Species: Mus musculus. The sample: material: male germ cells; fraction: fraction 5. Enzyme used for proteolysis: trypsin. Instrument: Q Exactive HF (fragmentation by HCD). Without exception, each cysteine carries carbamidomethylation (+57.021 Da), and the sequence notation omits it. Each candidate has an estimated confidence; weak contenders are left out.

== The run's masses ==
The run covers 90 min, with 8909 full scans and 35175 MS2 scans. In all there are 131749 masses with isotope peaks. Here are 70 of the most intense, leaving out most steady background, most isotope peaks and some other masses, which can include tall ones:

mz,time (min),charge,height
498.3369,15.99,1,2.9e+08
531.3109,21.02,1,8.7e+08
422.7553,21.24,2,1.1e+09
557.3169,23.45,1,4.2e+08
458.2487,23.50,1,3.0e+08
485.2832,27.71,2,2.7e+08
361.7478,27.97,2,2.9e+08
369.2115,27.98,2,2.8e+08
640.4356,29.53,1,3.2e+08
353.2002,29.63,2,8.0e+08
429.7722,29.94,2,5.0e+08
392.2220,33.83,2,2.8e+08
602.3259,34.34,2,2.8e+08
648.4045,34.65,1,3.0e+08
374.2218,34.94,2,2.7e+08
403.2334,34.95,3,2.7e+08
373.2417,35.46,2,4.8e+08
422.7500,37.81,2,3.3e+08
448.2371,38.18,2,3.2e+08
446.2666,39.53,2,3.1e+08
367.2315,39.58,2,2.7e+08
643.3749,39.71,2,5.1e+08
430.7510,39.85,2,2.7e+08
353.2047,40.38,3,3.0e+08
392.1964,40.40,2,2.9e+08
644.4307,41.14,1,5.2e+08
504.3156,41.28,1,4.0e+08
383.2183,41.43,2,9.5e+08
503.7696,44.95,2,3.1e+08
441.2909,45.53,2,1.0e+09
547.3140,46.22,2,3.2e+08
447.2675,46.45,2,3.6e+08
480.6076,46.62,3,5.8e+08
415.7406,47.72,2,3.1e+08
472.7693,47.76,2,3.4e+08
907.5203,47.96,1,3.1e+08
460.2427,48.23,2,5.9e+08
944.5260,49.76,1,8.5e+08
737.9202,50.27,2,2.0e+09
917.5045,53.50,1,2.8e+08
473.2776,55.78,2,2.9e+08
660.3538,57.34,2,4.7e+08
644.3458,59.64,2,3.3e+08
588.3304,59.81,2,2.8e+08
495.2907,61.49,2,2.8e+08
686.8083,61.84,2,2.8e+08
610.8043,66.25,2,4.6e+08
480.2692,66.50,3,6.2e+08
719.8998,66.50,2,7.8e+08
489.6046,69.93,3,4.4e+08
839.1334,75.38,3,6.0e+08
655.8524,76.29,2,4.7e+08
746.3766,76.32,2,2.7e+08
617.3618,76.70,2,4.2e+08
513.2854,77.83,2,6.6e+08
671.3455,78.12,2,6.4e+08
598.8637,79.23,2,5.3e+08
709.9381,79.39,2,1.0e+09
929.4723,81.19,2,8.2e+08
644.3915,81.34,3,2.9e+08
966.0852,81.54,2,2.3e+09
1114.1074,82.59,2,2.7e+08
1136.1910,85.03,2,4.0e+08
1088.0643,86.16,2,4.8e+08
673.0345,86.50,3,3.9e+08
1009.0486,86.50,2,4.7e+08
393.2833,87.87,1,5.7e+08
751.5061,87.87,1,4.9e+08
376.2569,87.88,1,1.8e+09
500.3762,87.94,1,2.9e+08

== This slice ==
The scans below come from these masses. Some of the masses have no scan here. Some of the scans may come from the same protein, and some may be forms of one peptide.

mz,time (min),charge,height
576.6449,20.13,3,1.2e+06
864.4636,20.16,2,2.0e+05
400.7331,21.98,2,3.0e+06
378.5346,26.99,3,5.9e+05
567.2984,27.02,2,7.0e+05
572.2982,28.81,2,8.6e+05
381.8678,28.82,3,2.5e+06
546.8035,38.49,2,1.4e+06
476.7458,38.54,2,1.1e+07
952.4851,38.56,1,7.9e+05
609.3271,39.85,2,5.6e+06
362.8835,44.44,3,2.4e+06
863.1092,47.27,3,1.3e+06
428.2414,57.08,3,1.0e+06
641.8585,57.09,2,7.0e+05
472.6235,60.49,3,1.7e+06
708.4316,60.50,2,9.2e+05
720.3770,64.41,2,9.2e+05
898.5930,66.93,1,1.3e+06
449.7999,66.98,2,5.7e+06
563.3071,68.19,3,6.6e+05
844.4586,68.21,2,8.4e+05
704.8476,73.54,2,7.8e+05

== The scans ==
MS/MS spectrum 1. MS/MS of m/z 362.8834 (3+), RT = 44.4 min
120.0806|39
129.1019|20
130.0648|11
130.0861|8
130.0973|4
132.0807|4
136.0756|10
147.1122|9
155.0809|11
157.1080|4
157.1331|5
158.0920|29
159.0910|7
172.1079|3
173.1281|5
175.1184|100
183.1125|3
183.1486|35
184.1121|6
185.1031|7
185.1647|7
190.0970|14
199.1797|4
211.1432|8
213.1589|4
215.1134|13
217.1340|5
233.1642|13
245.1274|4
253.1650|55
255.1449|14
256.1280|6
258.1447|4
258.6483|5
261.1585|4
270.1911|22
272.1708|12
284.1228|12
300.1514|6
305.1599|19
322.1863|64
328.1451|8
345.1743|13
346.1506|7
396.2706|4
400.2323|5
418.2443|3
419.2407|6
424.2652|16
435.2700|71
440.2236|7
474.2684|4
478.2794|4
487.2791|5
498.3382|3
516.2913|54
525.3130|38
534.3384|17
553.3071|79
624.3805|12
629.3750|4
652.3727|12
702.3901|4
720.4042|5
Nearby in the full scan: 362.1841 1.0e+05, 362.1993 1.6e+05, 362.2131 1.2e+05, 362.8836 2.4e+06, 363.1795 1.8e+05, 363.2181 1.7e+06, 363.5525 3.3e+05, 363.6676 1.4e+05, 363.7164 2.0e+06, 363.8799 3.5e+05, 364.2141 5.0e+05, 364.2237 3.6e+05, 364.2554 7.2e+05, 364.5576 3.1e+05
Top hit: IRPGEVLFR
Reliability: 0.99
Alternatives: none in contention
Assigned peaks:
175.12	y1
322.19	y2
435.27	y3
534.34	y4
720.40	y6
487.28	y8 2+
270.19	b2
424.27	b4
553.31	b5
652.37	b6
157.11	y1-H2O
158.09	y1-NH3
305.16	y2-NH3
418.24	y3-NH3
702.39	y6-H2O
478.28	y8-H2O 2+
253.17	b2-NH3
396.27	a4
525.31	a5
624.38	a6
155.08	internal PG
185.16	internal VL-CO
213.16	internal VL
233.16	internal LF-CO
261.16	internal LF
284.12	internal PGE
440.22	internal RPGE
120.08	immonium F

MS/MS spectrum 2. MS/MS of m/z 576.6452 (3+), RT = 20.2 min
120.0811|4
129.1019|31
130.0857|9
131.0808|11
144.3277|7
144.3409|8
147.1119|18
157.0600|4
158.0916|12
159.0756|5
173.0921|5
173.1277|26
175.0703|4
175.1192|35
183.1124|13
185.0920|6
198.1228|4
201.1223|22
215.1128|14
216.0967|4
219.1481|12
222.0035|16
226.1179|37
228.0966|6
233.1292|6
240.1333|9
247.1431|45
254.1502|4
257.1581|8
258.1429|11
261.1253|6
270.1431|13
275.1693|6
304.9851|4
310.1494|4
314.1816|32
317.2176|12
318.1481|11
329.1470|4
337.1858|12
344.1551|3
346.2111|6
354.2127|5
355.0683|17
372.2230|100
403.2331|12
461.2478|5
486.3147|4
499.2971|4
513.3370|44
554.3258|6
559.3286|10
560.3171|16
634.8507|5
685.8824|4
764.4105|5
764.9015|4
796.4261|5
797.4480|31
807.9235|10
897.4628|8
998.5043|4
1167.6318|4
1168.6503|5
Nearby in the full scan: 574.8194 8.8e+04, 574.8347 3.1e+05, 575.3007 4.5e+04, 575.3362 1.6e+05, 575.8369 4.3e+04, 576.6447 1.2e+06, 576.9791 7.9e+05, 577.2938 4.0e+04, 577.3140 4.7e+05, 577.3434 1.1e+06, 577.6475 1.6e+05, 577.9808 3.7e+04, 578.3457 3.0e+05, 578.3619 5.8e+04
Top hit: ISSATTGGQKPNTLPQK
Reliability: 0.99
Alternatives: none in contention
Assigned peaks:
147.11	y1
275.17	y2
372.22	y3
797.45	y7
1167.63	y11
634.85	y12 2+
764.41	y15 2+
807.92	y16 2+
201.12	b2
129.10	y1-H2O
130.09	y1-NH3
257.16	y2-H2O
258.14	y2-NH3
354.21	y3-H2O
183.11	b2-H2O
270.14	b3-H2O
173.13	a2
216.10	internal TGG
314.18	internal GQK
344.16	internal TGGQ

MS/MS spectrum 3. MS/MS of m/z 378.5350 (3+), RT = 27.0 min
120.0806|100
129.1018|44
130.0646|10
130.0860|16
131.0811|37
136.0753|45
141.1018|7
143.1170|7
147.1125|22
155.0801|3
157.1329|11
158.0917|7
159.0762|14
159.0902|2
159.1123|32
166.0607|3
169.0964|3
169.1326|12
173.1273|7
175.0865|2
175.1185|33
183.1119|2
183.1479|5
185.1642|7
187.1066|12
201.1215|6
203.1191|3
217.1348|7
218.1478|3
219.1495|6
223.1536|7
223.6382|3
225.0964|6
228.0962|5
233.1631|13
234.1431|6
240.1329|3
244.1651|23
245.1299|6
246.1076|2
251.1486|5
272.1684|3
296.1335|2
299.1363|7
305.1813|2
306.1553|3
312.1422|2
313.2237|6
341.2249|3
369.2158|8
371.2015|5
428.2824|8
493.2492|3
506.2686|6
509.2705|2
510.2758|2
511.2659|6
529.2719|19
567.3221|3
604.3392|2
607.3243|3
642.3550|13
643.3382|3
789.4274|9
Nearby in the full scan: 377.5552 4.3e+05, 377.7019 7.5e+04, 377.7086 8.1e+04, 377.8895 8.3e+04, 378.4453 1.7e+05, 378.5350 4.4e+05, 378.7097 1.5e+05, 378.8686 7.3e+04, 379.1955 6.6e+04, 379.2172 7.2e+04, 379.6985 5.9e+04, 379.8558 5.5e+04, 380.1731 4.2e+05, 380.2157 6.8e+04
Top hit: SASVFLGTHSK
Reliability: 0.99
Alternatives: none in contention
Assigned peaks:
147.11	y1
234.14	y2
371.20	y3
529.27	y5
642.36	y6
789.43	y7
159.08	b2
246.11	b3
129.10	y1-H2O
130.09	y1-NH3
511.27	y5-H2O
228.10	b3-H2O
131.08	a2
296.13	internal GTH
120.08	immonium F

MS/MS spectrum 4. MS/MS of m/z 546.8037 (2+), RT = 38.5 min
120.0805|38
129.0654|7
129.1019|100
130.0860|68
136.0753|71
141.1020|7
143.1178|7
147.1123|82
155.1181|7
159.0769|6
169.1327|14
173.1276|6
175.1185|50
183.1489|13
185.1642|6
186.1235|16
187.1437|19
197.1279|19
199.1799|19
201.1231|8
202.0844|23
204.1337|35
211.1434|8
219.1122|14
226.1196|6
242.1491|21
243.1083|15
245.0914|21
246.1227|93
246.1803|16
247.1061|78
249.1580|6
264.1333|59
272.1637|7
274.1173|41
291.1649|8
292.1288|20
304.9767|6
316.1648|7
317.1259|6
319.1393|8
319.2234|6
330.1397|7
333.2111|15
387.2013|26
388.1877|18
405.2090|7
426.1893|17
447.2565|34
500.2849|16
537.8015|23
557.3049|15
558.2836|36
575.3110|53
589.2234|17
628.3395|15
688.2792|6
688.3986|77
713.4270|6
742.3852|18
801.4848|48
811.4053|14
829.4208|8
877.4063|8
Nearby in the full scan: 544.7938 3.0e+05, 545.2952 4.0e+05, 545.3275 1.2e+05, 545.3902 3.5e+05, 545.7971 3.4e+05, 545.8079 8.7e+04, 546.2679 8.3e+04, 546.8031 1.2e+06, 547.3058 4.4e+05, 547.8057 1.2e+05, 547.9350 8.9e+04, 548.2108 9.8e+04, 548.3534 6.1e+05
Top hit: QYLLQNSVK
Reliability: 0.99
Alternatives: none in contention
Assigned peaks:
147.11	y1
246.18	y2
333.21	y3
447.26	y4
575.31	y5
688.40	y6
801.48	y7
292.13	b2
405.21	b3
129.10	y1-H2O
130.09	y1-NH3
557.30	y5-H2O
558.28	y5-NH3
274.12	b2-H2O
387.20	b3-H2O
388.19	b3-NH3
500.28	b4-H2O
628.34	b5-H2O
742.39	b6-H2O
829.42	b7-H2O
264.13	a2
537.80	prec-H2O 2+
242.15	internal LQ
243.11	internal QN
330.14	internal QNS
136.08	immonium Y

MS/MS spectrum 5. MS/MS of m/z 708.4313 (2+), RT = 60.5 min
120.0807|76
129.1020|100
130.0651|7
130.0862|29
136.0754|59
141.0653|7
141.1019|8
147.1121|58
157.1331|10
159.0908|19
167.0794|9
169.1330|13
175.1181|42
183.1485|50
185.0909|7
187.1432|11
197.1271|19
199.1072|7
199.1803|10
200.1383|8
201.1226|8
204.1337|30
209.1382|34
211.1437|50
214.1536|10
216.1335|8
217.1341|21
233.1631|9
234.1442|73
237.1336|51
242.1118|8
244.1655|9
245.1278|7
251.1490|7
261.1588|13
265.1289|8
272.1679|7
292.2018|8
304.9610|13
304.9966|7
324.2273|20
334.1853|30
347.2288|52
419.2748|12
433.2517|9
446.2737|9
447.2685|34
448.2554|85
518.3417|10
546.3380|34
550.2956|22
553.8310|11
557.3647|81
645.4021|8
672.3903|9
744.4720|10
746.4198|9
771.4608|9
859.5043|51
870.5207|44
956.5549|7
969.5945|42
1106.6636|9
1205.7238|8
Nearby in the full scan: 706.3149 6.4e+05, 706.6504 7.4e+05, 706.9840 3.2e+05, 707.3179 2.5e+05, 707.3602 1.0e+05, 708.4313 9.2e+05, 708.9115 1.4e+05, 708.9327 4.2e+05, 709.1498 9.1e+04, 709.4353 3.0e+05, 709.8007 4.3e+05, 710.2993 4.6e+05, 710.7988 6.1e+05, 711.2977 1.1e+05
Top hit: LPVHVVVDPILSK
Reliability: 0.99
Alternatives: none in contention
Assigned peaks:
147.11	y1
234.14	y2
347.23	y3
557.36	y5
672.39	y6
771.46	y7
870.52	y8
969.59	y9
1106.66	y10
553.83	y10 2+
1205.72	y11
211.14	b2
447.27	b4
546.34	b5
645.40	b6
744.47	b7
859.50	b8
956.55	b9
129.10	y1-H2O
130.09	y1-NH3
216.13	y2-H2O
292.20	b3-H2O
183.15	a2
419.27	a4
518.34	a5
169.13	internal PV-CO
197.13	internal PV
201.12	internal LS
209.14	internal VH-CO
237.13	internal VH
324.23	internal PIL
334.19	internal PVH
433.25	internal PVHV

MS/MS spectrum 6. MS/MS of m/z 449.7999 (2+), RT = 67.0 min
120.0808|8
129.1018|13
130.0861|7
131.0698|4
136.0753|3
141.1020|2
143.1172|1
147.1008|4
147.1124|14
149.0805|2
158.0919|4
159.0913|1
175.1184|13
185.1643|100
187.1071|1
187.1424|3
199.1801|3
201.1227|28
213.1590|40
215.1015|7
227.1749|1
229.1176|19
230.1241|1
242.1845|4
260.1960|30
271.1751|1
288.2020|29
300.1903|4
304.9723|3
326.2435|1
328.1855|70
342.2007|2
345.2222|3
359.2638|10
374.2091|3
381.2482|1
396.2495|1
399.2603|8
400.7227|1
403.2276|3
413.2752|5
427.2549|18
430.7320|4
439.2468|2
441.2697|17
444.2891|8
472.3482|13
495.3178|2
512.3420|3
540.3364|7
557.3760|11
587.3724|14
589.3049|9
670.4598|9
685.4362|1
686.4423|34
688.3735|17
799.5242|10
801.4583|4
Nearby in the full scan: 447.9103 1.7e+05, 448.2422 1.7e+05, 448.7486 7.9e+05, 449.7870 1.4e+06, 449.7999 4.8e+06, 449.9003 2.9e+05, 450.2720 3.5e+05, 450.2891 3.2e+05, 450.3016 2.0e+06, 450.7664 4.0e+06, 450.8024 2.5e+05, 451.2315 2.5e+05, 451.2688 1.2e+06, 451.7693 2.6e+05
Top hit: VLVDLVLK
Reliability: 0.99
Alternatives: none in contention
Assigned peaks:
147.11	y1
260.20	y2
359.26	y3
472.35	y4
587.37	y5
686.44	y6
799.52	y7
213.16	b2
427.25	b4
540.34	b5
129.10	y1-H2O
130.09	y1-NH3
242.18	y2-H2O
185.16	a2
399.26	a4
512.34	a5
187.11	internal VD-CO
201.12	internal DL-CO
215.10	internal VD
229.12	internal DL
326.24	internal LVL
328.19	internal LVD
441.27	internal LVDL
Probable co-eluting peptide: VLVWDLR (2+, m/z 450.77): y1 175.12, y2 288.20, y3 403.23, y4 589.30, y5 688.37, y6 801.46

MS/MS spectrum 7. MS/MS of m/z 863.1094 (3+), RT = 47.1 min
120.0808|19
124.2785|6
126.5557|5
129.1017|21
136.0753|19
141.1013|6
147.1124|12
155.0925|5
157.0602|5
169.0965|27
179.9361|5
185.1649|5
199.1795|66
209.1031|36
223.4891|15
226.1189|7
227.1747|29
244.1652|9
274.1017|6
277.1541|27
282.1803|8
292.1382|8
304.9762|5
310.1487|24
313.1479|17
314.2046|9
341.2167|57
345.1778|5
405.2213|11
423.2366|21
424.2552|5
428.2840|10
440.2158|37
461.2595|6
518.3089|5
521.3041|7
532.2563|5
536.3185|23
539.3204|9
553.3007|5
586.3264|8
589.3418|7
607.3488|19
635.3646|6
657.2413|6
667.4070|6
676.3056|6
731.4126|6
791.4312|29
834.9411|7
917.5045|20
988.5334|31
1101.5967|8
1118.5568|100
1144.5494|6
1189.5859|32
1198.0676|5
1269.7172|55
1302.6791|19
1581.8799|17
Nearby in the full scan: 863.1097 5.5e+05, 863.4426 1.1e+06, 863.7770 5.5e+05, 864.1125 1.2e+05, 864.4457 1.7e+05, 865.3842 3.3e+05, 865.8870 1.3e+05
Top hit: LLSSSGTSDASPAGSPALASYKPTPPK
Reliability: 0.90
Alternatives: none in contention
Assigned peaks:
147.11	y1
244.17	y2
341.22	y3
539.32	y5
667.41	y6
917.50	y8
988.53	y9
1269.72	y12
635.36	y12 2+
1581.88	y16
791.43	y16 2+
834.94	y17 2+
227.17	b2
314.20	b3
129.10	y1-H2O
424.26	y4-H2O
521.30	y5-H2O
199.18	a2
226.12	internal PAG
274.10	internal SDA
282.18	internal PAL
313.15	internal SPAG
136.08	immonium Y
Probable co-eluting peptide: AHTLLAPPSASNATFAR (2+, m/z 862.95): b2 209.10, b3 310.15, b4 423.24, b5 536.32, y11 1118.56, y12 1189.59, y13 1302.68

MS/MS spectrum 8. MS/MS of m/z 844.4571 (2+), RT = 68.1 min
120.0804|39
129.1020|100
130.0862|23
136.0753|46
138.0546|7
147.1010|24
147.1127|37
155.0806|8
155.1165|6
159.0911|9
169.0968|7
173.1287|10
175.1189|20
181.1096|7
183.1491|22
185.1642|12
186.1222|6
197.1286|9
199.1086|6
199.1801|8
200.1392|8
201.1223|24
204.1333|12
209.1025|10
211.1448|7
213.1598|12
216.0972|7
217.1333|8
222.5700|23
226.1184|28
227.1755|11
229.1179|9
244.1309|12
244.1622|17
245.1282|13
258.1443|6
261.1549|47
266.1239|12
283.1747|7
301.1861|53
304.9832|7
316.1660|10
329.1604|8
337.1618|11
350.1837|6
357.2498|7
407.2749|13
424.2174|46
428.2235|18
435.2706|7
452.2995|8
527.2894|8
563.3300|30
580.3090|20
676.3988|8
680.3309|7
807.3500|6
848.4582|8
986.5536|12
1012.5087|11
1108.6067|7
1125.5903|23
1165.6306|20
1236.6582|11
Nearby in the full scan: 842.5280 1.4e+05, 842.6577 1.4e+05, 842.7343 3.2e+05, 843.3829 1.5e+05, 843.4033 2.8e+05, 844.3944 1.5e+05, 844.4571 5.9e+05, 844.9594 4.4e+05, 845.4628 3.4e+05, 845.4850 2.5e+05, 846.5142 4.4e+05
Top hit: ILAHQLGDFIGVYNK
Reliability: 0.99
Alternatives: none in contention
Assigned peaks:
147.11	y1
261.15	y2
424.22	y3
580.31	y5
1012.51	y9
1125.59	y10
227.18	b2
435.27	b4
563.33	b5
848.46	b8
1108.61	b10
1165.63	b11
129.10	y1-H2O
130.09	y1-NH3
244.13	y2-NH3
199.18	a2
407.27	a4
337.16	internal AHQ
120.08	immonium F
136.08	immonium Y

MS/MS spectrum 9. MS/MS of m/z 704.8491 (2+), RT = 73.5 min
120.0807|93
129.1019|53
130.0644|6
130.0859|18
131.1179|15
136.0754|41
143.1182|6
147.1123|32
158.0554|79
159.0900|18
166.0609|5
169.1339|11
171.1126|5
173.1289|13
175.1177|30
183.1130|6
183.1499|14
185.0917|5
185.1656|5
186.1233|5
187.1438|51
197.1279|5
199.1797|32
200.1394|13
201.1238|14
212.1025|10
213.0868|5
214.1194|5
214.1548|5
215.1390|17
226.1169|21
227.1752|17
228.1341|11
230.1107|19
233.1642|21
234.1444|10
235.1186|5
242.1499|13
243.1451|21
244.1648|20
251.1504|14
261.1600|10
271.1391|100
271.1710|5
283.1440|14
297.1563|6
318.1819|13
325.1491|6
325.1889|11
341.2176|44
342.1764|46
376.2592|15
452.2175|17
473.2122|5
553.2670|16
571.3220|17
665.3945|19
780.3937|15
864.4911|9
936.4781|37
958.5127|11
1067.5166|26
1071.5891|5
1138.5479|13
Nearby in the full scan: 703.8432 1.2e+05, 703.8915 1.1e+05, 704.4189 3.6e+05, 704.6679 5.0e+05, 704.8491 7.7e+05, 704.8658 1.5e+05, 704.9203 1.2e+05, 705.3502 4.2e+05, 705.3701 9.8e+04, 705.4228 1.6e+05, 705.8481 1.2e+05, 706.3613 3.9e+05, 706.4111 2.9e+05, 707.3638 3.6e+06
Top hit: [+43.0058]-NLAMGVNLTSMSK
Reliability: 0.90
Alternatives: none in contention
Assigned peaks:
147.11	y1
234.14	y2
452.22	y4
553.27	y5
780.39	y7
936.48	y9
1067.52	y10
1138.55	y11
158.06	b1
271.14	b2
342.18	b3
473.21	b4
129.10	y1-H2O
130.09	y1-NH3
325.15	b3-NH3
243.15	a2

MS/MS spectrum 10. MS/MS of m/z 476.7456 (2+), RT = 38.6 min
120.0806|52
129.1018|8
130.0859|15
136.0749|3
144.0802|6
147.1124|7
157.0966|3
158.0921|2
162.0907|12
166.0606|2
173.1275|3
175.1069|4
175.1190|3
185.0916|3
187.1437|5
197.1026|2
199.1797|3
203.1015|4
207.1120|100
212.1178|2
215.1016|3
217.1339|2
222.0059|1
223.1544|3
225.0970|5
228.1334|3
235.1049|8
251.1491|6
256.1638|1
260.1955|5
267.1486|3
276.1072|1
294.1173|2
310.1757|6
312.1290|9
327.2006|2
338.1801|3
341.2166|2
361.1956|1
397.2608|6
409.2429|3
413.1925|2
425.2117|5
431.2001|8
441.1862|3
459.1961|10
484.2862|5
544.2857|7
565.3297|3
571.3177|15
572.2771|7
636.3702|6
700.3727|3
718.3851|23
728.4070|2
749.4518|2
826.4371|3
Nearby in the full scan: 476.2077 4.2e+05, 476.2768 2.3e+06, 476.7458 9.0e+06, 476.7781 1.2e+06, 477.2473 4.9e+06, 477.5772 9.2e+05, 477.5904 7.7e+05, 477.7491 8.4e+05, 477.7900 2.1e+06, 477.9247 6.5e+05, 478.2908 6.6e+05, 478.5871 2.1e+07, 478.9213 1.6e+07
Top hit: SFFSSHLK
Reliability: 0.99
Alternatives: none in contention
Assigned peaks:
147.11	y1
260.20	y2
484.29	y4
571.32	y5
718.39	y6
235.10	b2
129.10	y1-H2O
130.09	y1-NH3
700.37	y6-H2O
207.11	a2
197.10	internal SH-CO
223.15	internal HL-CO
225.10	internal SH
251.15	internal HL
294.12	internal SSH-H2O
312.13	internal SSH
338.18	internal SHL
425.21	internal SSHL
459.20	internal FSSH
120.08	immonium F

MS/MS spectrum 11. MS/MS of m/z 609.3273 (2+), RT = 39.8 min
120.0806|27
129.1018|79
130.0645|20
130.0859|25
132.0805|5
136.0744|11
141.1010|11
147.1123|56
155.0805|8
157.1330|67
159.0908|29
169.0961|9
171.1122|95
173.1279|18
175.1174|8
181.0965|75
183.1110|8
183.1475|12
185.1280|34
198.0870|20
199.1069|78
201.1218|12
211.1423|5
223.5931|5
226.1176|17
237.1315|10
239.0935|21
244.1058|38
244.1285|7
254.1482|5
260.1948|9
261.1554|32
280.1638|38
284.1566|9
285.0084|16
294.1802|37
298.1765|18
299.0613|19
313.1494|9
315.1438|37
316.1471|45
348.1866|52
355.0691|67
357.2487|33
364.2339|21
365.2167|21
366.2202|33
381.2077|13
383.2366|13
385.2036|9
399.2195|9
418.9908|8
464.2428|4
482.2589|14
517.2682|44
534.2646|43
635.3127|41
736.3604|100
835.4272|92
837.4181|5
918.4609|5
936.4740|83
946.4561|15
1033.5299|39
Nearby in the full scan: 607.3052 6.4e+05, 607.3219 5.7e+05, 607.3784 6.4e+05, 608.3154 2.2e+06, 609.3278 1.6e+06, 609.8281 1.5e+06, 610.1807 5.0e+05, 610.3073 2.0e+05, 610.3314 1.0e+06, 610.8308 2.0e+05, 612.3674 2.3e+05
Top hit: IAPTVTTWSNK
Reliability: 0.99
Alternatives: none in contention
Assigned peaks:
147.11	y1
261.16	y2
348.19	y3
534.26	y4
635.31	y5
736.36	y6
835.43	y7
936.47	y8
1033.53	y9
517.27	y9 2+
185.13	b2
129.10	y1-H2O
130.09	y1-NH3
244.13	y2-NH3
918.46	y8-H2O
365.22	b4-H2O
157.13	a2
141.10	internal AP-CO
169.10	internal AP
171.11	internal PT-CO
173.13	internal TV-CO
181.10	internal PT-H2O
183.11	internal TV-H2O
199.11	internal PT
201.12	internal TV
280.16	internal PTV-H2O
298.18	internal PTV
399.22	internal PTVT
159.09	immonium W

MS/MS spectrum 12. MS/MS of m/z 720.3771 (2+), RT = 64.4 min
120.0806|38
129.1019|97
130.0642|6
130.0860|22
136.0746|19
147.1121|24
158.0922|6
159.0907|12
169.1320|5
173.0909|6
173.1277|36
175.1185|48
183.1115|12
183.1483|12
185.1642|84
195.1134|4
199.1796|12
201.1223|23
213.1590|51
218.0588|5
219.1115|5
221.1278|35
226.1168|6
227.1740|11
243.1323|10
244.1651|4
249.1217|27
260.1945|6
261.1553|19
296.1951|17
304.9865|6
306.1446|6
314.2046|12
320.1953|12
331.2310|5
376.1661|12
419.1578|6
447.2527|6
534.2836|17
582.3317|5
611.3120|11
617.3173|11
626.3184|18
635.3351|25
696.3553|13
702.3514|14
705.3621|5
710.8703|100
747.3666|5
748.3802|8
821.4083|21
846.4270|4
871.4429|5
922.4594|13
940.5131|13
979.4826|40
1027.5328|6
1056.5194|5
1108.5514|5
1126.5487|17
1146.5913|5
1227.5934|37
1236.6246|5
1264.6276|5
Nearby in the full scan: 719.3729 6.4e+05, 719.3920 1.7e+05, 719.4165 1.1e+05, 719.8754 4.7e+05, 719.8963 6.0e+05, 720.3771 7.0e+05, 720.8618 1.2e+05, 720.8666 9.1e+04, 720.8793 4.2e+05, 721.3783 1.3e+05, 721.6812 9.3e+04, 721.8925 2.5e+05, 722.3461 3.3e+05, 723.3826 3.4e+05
Top hit: IVTFGTWTSSVNK
Reliability: 0.99
Alternatives: none in contention
Assigned peaks:
147.11	y1
261.16	y2
447.25	y4
534.28	y5
635.34	y6
821.41	y7
922.46	y8
979.48	y9
1126.55	y10
1227.59	y11
213.16	b2
314.20	b3
129.10	y1-H2O
130.09	y1-NH3
617.32	y6-H2O
1108.55	y10-H2O
296.20	b3-H2O
185.16	a2
173.13	internal VT-CO
183.11	internal VT-H2O
201.12	internal VT
221.13	internal TF-CO
249.12	internal TF
306.14	internal TFG
120.08	immonium F
159.09	immonium W

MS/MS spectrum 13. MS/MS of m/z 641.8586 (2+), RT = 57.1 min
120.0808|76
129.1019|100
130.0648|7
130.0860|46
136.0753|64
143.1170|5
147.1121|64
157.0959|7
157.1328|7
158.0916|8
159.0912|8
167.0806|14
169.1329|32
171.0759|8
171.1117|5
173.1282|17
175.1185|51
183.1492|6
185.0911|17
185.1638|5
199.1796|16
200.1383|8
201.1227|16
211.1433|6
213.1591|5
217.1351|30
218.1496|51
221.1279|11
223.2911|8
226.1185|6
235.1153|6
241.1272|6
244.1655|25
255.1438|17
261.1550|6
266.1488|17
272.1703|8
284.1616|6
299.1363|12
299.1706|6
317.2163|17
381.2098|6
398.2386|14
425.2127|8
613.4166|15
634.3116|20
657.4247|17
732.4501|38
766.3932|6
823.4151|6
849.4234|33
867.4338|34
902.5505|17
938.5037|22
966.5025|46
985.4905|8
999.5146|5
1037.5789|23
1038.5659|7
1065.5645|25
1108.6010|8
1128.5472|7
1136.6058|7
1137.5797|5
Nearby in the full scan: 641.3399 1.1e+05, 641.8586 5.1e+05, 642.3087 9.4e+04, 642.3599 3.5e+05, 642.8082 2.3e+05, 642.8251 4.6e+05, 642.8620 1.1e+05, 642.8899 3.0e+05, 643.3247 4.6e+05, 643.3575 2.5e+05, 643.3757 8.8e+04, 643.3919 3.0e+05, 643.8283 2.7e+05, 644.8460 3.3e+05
Top hit: TFRDFVTVVAK
Reliability: 0.99
Alternatives: none in contention
Assigned peaks:
147.11	y1
218.15	y2
317.22	y3
766.39	b6
867.43	b7
966.50	b8
1065.56	b9
1136.61	b10
129.10	y1-H2O
130.09	y1-NH3
200.14	y2-H2O
201.12	y2-NH3
849.42	b7-H2O
425.21	b7-H2O 2+
221.13	a2
938.50	a8
1037.58	a9
120.08	immonium F

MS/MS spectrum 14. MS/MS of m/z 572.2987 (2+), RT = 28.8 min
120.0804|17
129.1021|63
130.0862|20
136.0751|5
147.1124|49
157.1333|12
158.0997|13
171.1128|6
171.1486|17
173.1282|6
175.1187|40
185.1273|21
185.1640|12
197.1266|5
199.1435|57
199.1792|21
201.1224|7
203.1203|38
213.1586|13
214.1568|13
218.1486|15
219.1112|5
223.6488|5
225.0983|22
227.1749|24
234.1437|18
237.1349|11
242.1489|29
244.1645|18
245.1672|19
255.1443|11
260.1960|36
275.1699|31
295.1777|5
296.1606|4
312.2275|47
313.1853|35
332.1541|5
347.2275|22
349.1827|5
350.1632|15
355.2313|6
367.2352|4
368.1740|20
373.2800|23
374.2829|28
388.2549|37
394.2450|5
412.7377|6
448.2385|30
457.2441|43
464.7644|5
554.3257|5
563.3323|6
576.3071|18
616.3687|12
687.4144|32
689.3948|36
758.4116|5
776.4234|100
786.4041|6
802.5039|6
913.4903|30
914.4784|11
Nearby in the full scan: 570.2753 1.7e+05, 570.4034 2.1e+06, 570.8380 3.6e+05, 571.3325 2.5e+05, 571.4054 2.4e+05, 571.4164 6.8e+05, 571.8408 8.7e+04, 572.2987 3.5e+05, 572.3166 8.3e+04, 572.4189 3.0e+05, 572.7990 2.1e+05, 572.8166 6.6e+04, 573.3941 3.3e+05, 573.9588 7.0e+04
Top hit: MVHSINLSSR
Reliability: 0.99
Alternatives: none in contention
Assigned peaks:
175.12	y1
349.18	y3
576.31	y5
689.39	y6
776.42	y7
913.49	y8
457.24	y8 2+
368.17	b3
332.15	y3-NH3
758.41	y7-H2O
448.24	y8-H2O 2+
350.16	b3-H2O
203.12	a2

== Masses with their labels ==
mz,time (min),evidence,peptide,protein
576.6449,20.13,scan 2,ISSATTGGQKPNTLPQK,Ttll5
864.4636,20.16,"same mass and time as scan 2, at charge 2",ISSATTGGQKPNTLPQK,Ttll5
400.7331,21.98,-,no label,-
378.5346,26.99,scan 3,SASVFLGTHSK,Ttll5
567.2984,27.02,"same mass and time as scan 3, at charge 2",SASVFLGTHSK,Ttll5
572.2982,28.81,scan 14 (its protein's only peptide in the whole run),MVHSINLSSR,Traf3ip1 (rests on one peptide)
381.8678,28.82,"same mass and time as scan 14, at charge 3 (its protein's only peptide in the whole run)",MVHSINLSSR,Traf3ip1 (rests on one peptide)
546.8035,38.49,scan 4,QYLLQNSVK,Hnrnpk
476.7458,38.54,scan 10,SFFSSHLK,Qsox2
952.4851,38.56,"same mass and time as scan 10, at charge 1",SFFSSHLK,Qsox2
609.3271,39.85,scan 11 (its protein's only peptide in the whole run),IAPTVTTWSNK,Sec31a (rests on one peptide)
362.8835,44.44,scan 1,IRPGEVLFR,Gdpgp1
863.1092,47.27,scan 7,LLSSSGTSDASPAGSPALASYKPTPPK,Ccdc92
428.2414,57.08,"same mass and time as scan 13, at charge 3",TFRDFVTVVAK,Qsox2
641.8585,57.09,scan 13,TFRDFVTVVAK,Qsox2
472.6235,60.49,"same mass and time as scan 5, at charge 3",LPVHVVVDPILSK,Rad54l
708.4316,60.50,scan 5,LPVHVVVDPILSK,Rad54l
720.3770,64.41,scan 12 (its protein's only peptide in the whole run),IVTFGTWTSSVNK,Xiap (rests on one peptide)
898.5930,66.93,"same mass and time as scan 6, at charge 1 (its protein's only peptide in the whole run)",VLVDLVLK,Pramel1 (rests on one peptide)
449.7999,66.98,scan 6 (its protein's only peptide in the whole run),VLVDLVLK,Pramel1 (rests on one peptide)
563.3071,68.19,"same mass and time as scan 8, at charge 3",ILAHQLGDFIGVYNK,Ttll5
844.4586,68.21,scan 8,ILAHQLGDFIGVYNK,Ttll5
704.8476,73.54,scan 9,[+43.0058]-NLAMGVNLTSMSK,Pcna

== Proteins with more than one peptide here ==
- Scans 2, 3 and 8: 3 peptides of Tubulin polyglutamylase TTLL5 (Ttll5, Q8CHB8). These scans cover residues 760-774, 826-836 and 1213-1229 of its 1328 residues.
- Scans 10 and 13: 2 peptides of Sulfhydryl oxidase 2 (Qsox2, Q3TMX7). These scans cover residues 274-281 and 346-356 of its 692 residues.